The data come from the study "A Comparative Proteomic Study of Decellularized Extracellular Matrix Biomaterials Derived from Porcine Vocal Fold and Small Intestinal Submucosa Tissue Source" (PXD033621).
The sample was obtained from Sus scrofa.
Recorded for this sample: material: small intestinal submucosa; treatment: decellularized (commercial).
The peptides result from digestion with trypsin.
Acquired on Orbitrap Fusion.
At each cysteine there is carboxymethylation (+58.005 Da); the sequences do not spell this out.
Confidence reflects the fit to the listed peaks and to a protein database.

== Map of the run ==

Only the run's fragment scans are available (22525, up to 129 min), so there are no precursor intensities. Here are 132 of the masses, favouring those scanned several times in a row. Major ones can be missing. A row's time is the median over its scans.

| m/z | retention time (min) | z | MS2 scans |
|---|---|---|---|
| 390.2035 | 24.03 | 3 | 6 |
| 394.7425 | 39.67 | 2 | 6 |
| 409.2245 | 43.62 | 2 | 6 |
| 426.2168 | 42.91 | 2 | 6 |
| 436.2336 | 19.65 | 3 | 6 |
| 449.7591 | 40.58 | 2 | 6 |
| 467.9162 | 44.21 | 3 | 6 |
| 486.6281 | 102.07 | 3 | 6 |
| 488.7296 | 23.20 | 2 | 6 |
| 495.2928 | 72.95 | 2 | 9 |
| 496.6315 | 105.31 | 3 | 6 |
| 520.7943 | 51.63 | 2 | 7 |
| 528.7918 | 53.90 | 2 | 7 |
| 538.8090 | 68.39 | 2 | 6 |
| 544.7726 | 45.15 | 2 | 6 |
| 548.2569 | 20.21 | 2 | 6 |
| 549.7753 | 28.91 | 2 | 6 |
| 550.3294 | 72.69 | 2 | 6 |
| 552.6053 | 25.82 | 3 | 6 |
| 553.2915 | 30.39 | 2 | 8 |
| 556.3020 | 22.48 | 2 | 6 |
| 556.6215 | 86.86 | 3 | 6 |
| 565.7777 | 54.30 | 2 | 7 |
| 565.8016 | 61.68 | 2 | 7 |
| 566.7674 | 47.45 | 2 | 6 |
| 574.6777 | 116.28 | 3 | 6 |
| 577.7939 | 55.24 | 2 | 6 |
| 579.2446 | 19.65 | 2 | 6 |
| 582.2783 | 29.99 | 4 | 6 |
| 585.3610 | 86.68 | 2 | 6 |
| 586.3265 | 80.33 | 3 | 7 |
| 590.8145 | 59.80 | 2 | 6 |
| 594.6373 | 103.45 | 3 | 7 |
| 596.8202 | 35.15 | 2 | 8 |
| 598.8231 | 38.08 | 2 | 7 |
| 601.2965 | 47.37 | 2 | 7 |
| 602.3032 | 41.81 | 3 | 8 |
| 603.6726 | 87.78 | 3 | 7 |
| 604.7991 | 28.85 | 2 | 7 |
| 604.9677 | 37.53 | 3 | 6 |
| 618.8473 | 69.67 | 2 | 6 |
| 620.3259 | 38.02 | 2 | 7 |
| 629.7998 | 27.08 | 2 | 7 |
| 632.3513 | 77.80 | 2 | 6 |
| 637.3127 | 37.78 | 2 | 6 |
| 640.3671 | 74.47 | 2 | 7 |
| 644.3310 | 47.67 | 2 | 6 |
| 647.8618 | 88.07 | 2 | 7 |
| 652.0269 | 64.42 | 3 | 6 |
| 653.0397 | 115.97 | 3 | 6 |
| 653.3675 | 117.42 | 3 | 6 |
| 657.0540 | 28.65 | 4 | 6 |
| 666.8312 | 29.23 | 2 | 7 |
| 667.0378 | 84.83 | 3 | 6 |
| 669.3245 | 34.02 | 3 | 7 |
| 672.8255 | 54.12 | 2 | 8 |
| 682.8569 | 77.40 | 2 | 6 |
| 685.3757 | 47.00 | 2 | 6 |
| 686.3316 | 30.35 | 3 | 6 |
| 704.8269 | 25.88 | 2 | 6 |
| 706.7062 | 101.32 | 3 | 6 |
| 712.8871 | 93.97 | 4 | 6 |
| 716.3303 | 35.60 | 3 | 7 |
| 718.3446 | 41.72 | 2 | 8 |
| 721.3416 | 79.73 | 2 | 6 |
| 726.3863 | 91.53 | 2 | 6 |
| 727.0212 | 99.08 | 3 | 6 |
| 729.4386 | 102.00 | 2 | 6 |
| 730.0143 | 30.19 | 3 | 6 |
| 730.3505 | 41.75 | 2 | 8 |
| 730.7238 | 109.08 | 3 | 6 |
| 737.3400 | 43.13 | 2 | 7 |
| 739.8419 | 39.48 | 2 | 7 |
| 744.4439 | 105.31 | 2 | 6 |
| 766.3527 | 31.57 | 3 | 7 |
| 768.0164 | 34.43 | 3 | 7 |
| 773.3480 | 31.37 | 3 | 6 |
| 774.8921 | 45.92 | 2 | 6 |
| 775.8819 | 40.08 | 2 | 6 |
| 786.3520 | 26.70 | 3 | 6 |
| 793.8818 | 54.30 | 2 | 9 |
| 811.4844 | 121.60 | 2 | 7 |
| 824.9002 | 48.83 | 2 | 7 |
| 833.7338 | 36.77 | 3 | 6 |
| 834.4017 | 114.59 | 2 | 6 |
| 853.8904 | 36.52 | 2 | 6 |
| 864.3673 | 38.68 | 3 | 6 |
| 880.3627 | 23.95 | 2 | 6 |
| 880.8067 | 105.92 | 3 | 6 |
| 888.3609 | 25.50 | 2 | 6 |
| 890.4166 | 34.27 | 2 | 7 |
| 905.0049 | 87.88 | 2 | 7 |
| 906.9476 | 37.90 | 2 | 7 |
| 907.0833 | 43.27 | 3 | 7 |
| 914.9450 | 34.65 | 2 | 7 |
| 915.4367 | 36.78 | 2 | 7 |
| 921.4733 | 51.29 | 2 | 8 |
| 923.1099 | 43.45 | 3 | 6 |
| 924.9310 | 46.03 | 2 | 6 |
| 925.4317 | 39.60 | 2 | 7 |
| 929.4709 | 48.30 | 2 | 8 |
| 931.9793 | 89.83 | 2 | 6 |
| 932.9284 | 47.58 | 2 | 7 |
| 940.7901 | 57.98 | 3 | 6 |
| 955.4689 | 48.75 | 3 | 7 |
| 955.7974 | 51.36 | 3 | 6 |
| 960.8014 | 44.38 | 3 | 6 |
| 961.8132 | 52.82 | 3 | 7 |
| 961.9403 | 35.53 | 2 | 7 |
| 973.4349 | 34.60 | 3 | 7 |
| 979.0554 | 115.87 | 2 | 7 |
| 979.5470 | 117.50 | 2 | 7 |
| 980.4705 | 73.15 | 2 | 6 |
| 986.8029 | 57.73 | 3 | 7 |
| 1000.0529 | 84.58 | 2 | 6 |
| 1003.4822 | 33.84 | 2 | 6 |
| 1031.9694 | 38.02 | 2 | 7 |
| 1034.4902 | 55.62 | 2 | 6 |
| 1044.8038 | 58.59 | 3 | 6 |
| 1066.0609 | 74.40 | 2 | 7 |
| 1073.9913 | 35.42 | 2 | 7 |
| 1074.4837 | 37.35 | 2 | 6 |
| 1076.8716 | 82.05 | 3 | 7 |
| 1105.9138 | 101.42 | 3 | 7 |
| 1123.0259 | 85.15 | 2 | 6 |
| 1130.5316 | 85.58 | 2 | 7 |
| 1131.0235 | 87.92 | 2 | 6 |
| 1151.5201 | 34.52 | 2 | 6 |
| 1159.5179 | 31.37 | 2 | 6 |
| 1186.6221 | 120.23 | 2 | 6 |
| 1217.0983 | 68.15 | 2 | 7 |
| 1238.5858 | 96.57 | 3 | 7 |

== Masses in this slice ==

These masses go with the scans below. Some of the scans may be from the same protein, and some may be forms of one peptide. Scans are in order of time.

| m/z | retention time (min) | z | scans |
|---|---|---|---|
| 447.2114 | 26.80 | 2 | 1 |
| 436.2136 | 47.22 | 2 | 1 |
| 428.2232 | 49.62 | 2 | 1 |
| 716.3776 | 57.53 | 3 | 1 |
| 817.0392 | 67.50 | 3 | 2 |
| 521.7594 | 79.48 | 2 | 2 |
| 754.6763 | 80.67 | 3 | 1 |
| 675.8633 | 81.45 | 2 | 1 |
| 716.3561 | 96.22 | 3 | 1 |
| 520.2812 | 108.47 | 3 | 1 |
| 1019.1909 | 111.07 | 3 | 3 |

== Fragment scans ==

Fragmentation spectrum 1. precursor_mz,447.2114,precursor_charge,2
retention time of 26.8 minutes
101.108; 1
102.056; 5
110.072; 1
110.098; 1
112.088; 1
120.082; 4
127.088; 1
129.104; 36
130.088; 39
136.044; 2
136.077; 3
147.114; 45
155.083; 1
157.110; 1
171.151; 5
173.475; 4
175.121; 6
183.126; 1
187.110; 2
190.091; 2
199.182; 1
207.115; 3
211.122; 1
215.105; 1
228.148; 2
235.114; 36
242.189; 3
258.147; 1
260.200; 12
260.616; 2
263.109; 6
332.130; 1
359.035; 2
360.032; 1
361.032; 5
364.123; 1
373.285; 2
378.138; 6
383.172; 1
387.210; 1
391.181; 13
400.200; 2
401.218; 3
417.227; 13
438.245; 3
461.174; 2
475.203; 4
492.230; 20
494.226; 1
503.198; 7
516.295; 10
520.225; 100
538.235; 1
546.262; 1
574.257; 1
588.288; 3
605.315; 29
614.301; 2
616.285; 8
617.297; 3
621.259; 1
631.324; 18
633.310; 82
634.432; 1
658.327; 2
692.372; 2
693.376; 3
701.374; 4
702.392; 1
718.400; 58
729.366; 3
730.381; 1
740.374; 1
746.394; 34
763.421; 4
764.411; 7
Shortlist:
1) M[Dioxidation]VDVGGQR (low)
Source protein: Guanine nucleotide-binding protein G(q) subunit alpha (GNAQ, Q2PKF4) (or a close relative), if the peptide is right
Identified fragments: 112.088 imm. R-NH3, 136.044 a1, 157.110 y1-H2O, 175.121 y1, 235.114 a2, 263.109 b2, 378.138 b3, 400.200 y4-NH3, 417.227 y4, 516.295 y5, 614.301 y6-NH3, 631.324 y6

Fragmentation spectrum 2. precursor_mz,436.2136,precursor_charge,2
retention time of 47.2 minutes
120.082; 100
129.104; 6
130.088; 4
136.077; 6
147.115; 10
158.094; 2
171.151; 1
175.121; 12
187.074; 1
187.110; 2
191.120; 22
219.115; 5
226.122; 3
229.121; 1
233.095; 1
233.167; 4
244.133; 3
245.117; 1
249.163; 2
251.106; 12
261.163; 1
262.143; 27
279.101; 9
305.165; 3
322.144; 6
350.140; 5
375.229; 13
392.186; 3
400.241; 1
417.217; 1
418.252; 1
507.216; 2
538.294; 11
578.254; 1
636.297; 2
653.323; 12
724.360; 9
Shortlist:
1) FADYIS[Formyl]K (fairly high)
Source protein: PRA1 family protein 3 (ARL6IP5, Q56P28)
Identified fragments: 120.082 imm. F, 129.104 y1-H2O, 130.088 y1-NH3, 136.077 imm. Y, 147.115 y1, 187.074 AD internal, 191.120 a2, 219.115 b2, 229.121 IS[Formyl] internal, 244.133 y2-H2O, 245.117 y2-NH3, 251.106 DY-CO internal, 262.143 y2, 279.101 DY internal, 350.140 ADY internal, 375.229 y3, 392.186 DYI internal, 507.216 DYIS[Formyl] internal, 538.294 y4, 636.297 y5-NH3, 653.323 y5, 724.360 y6

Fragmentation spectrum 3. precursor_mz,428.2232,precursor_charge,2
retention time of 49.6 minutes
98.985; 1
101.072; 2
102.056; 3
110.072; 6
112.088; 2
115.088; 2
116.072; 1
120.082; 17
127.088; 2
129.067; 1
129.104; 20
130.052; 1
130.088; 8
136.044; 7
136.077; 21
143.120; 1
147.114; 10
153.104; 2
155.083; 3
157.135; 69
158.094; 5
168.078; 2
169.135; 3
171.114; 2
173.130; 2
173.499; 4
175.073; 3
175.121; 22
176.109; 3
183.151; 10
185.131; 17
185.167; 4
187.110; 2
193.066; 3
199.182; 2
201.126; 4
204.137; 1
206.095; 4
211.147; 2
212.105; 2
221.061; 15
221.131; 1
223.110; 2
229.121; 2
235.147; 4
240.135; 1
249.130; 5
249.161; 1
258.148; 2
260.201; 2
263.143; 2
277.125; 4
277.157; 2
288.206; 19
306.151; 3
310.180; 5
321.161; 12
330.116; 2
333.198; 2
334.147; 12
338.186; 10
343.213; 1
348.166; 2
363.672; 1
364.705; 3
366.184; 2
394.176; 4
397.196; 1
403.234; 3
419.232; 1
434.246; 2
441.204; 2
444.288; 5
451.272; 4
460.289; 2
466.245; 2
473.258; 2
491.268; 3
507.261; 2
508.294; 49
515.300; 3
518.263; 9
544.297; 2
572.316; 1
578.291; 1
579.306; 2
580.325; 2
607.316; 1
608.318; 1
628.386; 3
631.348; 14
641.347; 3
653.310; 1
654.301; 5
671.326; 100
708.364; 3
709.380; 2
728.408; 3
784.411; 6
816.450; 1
Shortlist:
1) ALM[Dioxidation]GLYR (fairly high)
Source protein: Trifunctional enzyme subunit alpha, mitochondrial (HADHA, Q29554)
Identified fragments: 112.088 imm. R-NH3, 136.077 imm. Y, 143.120 GL-CO internal, 157.135 a2, 158.094 y1-NH3, 171.114 GL internal, 175.121 y1, 185.131 b2, 193.066 M[Dioxidation]G-CO internal, 221.061 M[Dioxidation]G internal, 249.130 LM[Dioxidation]-CO internal, 249.161 LY-CO internal, 277.125 LM[Dioxidation] internal, 277.157 LY internal, 321.161 y2-NH3, 334.147 LM[Dioxidation]G internal, 338.186 y2, 348.166 b3, 434.246 y3-NH3, 451.272 y3, 491.268 y4-NH3, 508.294 y4, 654.301 y5-NH3, 671.326 y5, 784.411 y6

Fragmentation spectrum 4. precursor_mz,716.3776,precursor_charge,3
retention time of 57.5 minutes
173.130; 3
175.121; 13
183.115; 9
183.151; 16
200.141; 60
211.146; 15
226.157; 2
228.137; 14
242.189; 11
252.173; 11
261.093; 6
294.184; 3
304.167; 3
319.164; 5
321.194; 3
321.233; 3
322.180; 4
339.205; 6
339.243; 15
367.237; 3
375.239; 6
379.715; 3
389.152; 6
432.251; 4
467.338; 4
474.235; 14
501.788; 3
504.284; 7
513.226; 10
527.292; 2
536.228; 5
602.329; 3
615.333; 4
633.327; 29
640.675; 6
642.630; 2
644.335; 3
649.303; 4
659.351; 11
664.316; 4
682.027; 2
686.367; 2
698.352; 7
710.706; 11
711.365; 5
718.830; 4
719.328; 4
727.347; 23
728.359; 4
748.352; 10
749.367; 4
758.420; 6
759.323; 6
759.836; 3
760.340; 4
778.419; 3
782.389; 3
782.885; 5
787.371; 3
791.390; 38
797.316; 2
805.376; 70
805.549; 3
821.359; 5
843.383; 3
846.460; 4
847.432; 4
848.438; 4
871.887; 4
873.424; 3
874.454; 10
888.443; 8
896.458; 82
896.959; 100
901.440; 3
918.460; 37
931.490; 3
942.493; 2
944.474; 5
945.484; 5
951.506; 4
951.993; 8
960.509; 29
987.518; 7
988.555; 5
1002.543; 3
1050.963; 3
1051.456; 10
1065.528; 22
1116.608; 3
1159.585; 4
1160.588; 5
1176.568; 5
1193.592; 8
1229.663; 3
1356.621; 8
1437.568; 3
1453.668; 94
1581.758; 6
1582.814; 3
Shortlist:
1) NLKPIKPM[Dioxidation]QFLGDEETVR (fairly high)
Source protein: Phosphoglycerate mutase (PGAM1, A0A8D0Z3F2)
Identified fragments: 175.121 y1, 183.151 PI-CO internal, 200.141 a2, 211.146 PI internal, 226.157 KP internal, 228.137 b2, 242.189 LK internal, 261.093 PM[Dioxidation] internal, 339.205 b3-NH3, 339.243 LKP internal, 375.239 y3, 389.152 PM[Dioxidation]Q internal, 467.338 KPIK internal, 504.284 y4, 633.327 y5, 640.675 y16³⁺, 649.303 PM[Dioxidation]QFL internal, 710.706 parent-NH3³⁺, 718.830 y12-NH3²⁺, 719.328 y12-NH3²⁺ 13C, 727.347 y12²⁺, 748.352 y6, 782.389 y13-H2O²⁺, 782.885 y13-H2O²⁺ 13C, 787.371 y7-H2O, 791.390 y13²⁺, 805.376 y7, 896.458 y15²⁺, 896.959 y15²⁺ 13C, 901.440 y8-NH3, 918.460 y8, 951.506 y16-H2O²⁺, 951.993 y16-NH3²⁺, 960.509 y16²⁺, 1065.528 y9, 1176.568 y10-NH3, 1193.592 y10, 1356.621 y11, 1453.668 y12

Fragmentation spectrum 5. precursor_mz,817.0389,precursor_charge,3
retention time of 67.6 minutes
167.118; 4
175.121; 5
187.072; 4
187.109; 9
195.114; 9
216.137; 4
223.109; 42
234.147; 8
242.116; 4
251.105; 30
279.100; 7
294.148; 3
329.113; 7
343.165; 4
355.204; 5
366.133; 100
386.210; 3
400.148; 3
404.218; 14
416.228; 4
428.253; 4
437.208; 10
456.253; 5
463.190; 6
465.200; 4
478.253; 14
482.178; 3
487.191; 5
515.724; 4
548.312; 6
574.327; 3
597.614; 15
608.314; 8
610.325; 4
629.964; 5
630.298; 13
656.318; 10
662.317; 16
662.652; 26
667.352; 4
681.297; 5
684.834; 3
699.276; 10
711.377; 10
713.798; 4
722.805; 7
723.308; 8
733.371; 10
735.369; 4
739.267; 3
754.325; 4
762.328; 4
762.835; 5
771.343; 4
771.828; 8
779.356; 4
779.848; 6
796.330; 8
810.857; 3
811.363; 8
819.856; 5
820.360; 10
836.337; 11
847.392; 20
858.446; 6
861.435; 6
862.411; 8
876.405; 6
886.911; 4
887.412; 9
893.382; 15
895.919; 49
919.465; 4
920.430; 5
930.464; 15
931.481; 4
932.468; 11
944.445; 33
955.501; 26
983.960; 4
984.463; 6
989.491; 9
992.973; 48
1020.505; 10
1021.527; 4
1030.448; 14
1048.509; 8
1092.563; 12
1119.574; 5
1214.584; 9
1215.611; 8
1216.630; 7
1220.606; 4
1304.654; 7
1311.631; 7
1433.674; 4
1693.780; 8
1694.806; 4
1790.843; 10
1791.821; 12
Shortlist:
1) SYDVPPPPM[Dioxidation]EPDHPFYSNISK (fairly high)
Source protein: Phosphoglycerate mutase (PGAM1, A0A8D0Z3F2)
Identified fragments: 167.118 PP-CO internal, 195.114 PP internal, 216.137 y2-H2O, 223.109 a2, 234.147 y2, 251.105 b2, 279.100 YD internal, 366.133 b3, 437.208 a4, 465.200 b4, 478.253 y8²⁺, 487.191 PPM[Dioxidation]E internal, 548.312 y5, 681.297 PPPPM[Dioxidation]E internal, 699.276 PPM[Dioxidation]EPD internal, 711.377 y6, 847.392 y14²⁺, 858.446 y7, 886.911 y15-H2O²⁺, 887.412 y15-NH3²⁺, 895.919 y15²⁺, 944.445 y16²⁺, 955.501 y8, 983.960 y17-H2O²⁺, 984.463 y17-NH3²⁺, 992.973 y17²⁺, 1092.563 y9, 1304.654 y11, 1693.780 y14, 1790.843 y15

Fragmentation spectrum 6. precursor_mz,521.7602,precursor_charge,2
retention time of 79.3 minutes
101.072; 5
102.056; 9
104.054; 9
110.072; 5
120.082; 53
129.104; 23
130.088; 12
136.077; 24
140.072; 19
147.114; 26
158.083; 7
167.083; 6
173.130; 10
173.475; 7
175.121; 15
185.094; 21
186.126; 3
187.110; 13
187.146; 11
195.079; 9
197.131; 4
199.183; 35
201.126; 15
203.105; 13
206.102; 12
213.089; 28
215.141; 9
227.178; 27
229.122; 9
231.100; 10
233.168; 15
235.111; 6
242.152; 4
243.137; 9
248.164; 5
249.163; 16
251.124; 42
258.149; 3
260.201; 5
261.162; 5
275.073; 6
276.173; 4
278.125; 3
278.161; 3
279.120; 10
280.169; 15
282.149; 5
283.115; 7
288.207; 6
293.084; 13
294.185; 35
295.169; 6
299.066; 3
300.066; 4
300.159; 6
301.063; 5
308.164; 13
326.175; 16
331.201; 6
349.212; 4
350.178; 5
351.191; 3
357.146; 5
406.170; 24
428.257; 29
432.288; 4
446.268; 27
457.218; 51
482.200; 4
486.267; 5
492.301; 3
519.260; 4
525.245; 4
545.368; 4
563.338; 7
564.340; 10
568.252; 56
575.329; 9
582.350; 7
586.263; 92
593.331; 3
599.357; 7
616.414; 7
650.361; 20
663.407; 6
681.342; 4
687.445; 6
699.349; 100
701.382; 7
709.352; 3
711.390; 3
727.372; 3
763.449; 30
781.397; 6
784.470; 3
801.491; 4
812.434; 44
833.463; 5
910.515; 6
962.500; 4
Shortlist:
1) ETLLEM[Dioxidation]FK (fairly high)
Source protein: threonine--tRNA ligase (TARS1, A0A8D1X1G7)
Identified fragments: 102.056 a1, 104.054 imm. M, 120.082 imm. F, 129.104 y1-H2O, 130.088 y1-NH3, 147.114 y1, 187.146 TL-CO internal, 197.131 TL-H2O internal, 199.183 LL-CO internal, 203.105 a2, 213.089 b2-H2O, 215.141 TL internal, 227.178 LL internal, 231.100 b2, 243.137 LE internal, 275.073 EM[Dioxidation]-H2O internal, 276.173 y2-H2O, 293.084 EM[Dioxidation] internal, 294.185 y2, 326.175 b3-H2O, 350.178 y5²⁺, 406.170 LEM[Dioxidation] internal, 457.218 y3, 519.260 LLEM[Dioxidation] internal, 568.252 y4-H2O, 586.263 y4, 681.342 y5-H2O, 699.349 y5, 812.434 y6

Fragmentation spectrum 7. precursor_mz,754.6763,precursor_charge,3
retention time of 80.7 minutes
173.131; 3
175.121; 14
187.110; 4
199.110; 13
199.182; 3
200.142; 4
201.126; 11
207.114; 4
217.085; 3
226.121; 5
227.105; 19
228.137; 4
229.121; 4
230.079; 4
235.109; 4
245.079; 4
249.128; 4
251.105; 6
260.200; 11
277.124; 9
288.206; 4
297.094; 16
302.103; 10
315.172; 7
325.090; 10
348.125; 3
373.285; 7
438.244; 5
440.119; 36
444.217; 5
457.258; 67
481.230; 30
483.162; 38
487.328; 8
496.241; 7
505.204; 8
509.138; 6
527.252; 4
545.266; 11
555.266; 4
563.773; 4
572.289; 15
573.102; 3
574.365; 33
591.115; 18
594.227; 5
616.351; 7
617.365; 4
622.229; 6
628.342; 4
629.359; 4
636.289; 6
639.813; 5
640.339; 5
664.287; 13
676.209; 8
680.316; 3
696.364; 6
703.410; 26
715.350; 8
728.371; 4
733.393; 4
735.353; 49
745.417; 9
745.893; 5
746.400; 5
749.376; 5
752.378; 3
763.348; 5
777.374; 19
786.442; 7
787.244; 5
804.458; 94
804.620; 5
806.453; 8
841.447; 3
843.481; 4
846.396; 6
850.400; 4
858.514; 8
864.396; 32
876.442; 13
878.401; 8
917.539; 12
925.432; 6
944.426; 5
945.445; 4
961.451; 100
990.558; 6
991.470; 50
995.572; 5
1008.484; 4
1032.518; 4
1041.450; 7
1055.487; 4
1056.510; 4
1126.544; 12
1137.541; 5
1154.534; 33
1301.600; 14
Shortlist:
1) IM[Dioxidation]YSHLVDYFPEYDGPQR (fairly high)
Source protein: Guanine nucleotide-binding protein G(q) subunit alpha (GNAQ, Q2PKF4)
Identified fragments: 175.121 y1, 199.110 PE-CO internal, 226.121 PQ internal, 227.105 PE internal, 249.128 a2, 251.105 YS internal, 277.124 b2, 457.258 y4, 481.230 y8²⁺, 496.241 b8²⁺, 505.204 PEYD internal, 555.266 y5-NH3, 572.289 y5, 636.289 a5, 664.287 b5, 735.353 y6, 749.376 a6, 777.374 b6, 846.396 y7-H2O, 864.396 y7, 876.442 b7, 944.426 y8-NH3, 961.451 y8, 991.470 b8, 1126.544 a9, 1154.534 b9, 1301.600 b10

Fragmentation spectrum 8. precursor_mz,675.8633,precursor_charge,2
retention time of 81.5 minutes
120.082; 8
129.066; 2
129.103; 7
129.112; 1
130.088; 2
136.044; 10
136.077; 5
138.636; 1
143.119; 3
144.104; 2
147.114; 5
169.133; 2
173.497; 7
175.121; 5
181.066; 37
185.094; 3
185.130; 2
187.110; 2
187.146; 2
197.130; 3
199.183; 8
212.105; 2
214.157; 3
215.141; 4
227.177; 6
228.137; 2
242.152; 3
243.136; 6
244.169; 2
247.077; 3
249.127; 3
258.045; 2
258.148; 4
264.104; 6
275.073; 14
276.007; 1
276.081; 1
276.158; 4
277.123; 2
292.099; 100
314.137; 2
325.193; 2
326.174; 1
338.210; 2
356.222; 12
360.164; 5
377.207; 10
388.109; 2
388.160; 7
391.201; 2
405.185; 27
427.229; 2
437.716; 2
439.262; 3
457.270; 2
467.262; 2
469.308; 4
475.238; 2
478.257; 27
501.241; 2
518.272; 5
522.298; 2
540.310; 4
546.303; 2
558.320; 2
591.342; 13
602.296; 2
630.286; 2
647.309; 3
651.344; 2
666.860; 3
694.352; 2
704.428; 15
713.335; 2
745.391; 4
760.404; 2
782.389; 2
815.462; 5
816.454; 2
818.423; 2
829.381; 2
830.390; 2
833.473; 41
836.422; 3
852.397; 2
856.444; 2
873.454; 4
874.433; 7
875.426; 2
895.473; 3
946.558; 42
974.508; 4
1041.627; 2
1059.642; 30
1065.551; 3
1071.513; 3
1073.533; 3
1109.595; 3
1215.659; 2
Shortlist:
1) M[Dioxidation]QLLEIITTEK (fairly high)
Source protein: Trifunctional enzyme subunit alpha, mitochondrial (HADHA, Q29554)
Identified fragments: 129.103 y1-H2O, 130.088 y1-NH3, 136.044 a1, 147.114 y1, 187.146 IT-CO internal, 197.130 IT-H2O internal, 199.183 LL-CO internal, 214.157 QL-CO internal, 215.141 IT internal, 227.177 LL internal, 242.152 QL internal, 243.136 LE internal, 258.148 y2-H2O, 264.104 a2, 275.073 b2-NH3, 276.158 y2, 292.099 b2, 338.210 LLE-H2O internal, 356.222 LLE internal, 377.207 y3, 388.160 b3-NH3, 405.185 b3, 457.270 EIIT internal, 469.308 LLEI internal, 478.257 y4, 501.241 b4-NH3, 518.272 b4, 591.342 y5, 630.286 b5-NH3, 647.309 b5, 666.860 parent-H2O²⁺, 704.428 y6, 760.404 b6, 815.462 y7-H2O, 816.454 y7-NH3, 833.473 y7, 946.558 y8, 1041.627 y9-H2O, 1059.642 y9

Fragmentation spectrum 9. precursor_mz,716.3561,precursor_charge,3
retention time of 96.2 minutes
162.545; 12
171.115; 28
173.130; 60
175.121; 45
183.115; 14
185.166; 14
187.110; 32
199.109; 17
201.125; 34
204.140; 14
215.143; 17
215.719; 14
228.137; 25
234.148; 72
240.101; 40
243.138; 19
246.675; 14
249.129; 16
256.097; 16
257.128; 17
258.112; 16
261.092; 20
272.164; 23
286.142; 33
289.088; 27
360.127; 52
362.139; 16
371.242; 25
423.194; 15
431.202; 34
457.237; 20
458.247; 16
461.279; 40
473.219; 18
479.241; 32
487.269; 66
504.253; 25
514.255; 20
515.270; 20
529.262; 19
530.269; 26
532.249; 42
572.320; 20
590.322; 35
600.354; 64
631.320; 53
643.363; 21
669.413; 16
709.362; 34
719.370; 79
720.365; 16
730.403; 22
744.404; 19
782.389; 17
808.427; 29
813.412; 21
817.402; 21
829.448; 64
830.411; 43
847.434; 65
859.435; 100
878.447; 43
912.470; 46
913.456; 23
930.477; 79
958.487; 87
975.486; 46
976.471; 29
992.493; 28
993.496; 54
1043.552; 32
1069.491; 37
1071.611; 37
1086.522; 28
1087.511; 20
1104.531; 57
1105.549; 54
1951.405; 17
Shortlist:
1) TPM[Dioxidation]GIVLDALEQQEENISK (fairly high)
Source protein: PRA1 family protein 3 (ARL6IP5, Q56P28)
Identified fragments: 171.115 a2, 199.109 b2, 234.148 y2, 362.139 b3, 431.202 PM[Dioxidation]GI internal, 461.279 y4, 479.241 y8-H2O²⁺, 504.253 a5, 530.269 PM[Dioxidation]GIV internal, 532.249 b5, 572.320 y5-H2O, 590.322 y5, 631.320 b6, 719.370 y6, 744.404 b7, 808.427 y14²⁺, 830.411 y7-NH3, 847.434 y7, 859.435 b8, 912.470 b9-H2O, 930.477 b9, 975.486 y8, 1043.552 b10, 1086.522 y9-H2O, 1087.511 y9-NH3, 1104.531 y9

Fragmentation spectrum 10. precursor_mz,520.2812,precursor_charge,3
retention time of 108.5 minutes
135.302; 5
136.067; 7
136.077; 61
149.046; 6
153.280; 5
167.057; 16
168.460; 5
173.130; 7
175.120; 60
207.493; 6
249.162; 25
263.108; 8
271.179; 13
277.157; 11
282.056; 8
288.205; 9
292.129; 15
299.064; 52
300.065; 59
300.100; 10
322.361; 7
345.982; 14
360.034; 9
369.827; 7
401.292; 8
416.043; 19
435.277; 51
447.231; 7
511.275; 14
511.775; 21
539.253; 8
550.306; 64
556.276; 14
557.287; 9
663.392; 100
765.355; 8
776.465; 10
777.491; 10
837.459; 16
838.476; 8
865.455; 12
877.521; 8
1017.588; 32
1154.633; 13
Shortlist:
1) GAYIYNTLIDFIR (high)
Source protein: threonine--tRNA ligase (TARS1, A0A8D1X1G7)
Identified fragments: 136.077 imm. Y, 175.120 y1, 249.162 YI-CO internal, 271.179 y2-NH3, 277.157 YI internal, 288.205 y2, 292.129 b3, 435.277 y3, 550.306 y4, 663.392 y5, 765.355 b7-H2O, 776.465 y6, 877.521 y7, 1154.633 y9

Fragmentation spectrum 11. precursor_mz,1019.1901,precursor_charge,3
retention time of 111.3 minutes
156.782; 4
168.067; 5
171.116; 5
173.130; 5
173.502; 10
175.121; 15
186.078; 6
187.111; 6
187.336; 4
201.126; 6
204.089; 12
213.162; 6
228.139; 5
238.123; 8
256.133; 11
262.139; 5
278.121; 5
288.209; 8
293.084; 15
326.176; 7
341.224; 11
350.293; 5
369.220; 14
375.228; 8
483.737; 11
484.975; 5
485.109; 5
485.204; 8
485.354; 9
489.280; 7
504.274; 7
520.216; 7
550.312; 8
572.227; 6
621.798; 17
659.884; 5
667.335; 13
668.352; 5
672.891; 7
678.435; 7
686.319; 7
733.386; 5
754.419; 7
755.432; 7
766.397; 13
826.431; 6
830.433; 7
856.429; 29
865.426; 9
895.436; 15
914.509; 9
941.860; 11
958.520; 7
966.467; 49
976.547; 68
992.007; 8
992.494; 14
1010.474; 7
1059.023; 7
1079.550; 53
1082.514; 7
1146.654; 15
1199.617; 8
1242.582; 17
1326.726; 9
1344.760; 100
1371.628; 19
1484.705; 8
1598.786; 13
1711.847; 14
Shortlist:
1) HLEGLSEEAIM[Dioxidation]ELNLPTGIPIVYELDK (fairly high)
Source protein: Phosphoglycerate mutase (PGAM1, A0A8D0Z3F2)
Identified fragments: 171.116 GL internal, 173.130 LS-CO internal, 201.126 LS internal, 213.162 IV internal, 228.139 LN internal, 238.123 PTG-H2O internal, 256.133 PTG internal, 262.139 y2, 293.084 M[Dioxidation]E internal, 341.224 LNL internal, 369.220 LPTG internal, 375.228 y3, 483.737 b9²⁺, 504.274 y4, 520.216 M[Dioxidation]ELN internal, 550.312 b5, 621.798 b11²⁺, 667.335 y5, 672.891 y12²⁺, 686.319 b12²⁺, 856.429 b15²⁺, 895.436 b8, 966.467 b9, 976.547 y8, 1079.550 b10, 1146.654 y10, 1242.582 b11, 1344.760 y12, 1371.628 b12, 1484.705 b13, 1711.847 b15

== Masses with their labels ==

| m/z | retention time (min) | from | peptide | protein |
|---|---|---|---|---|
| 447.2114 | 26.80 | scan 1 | M[Dioxidation]VDVGGQR (only a guess) | GNAQ (or a close relative), if the peptide is right |
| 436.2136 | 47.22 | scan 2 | FADYIS[Formyl]K | ARL6IP5 |
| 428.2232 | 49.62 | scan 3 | ALM[Dioxidation]GLYR | HADHA |
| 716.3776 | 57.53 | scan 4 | NLKPIKPM[Dioxidation]QFLGDEETVR | PGAM1 |
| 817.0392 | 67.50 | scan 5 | SYDVPPPPM[Dioxidation]EPDHPFYSNISK | PGAM1 |
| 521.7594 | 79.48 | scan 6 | ETLLEM[Dioxidation]FK | TARS1 |
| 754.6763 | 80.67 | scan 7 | IM[Dioxidation]YSHLVDYFPEYDGPQR | GNAQ |
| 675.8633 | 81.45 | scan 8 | M[Dioxidation]QLLEIITTEK | HADHA |
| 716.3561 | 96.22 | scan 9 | TPM[Dioxidation]GIVLDALEQQEENISK | ARL6IP5 |
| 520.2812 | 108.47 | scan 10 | GAYIYNTLIDFIR | TARS1 |
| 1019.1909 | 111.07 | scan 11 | HLEGLSEEAIM[Dioxidation]ELNLPTGIPIVYELDK | PGAM1 |

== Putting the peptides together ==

- Scans 2 and 9: 2 peptides of PRA1 family protein 3 (ARL6IP5, Q56P28). These scans cover residues 160-185 of its 188 residues.
- Scans 3 and 8: 2 peptides of Trifunctional enzyme subunit alpha, mitochondrial (HADHA, Q29554). These scans cover residues 338-344 and 506-516 of its 763 residues.
- Scans 4, 5 and 11: 3 peptides of Phosphoglycerate mutase (PGAM1, A0A8D0Z3F2). These scans cover residues 118-138 and 196-240 of its 262 residues.
- Scans 6 and 10: 2 peptides of threonine--tRNA ligase (TARS1, A0A8D1X1G7). These scans cover residues 226-233 and 351-363 of its 725 residues.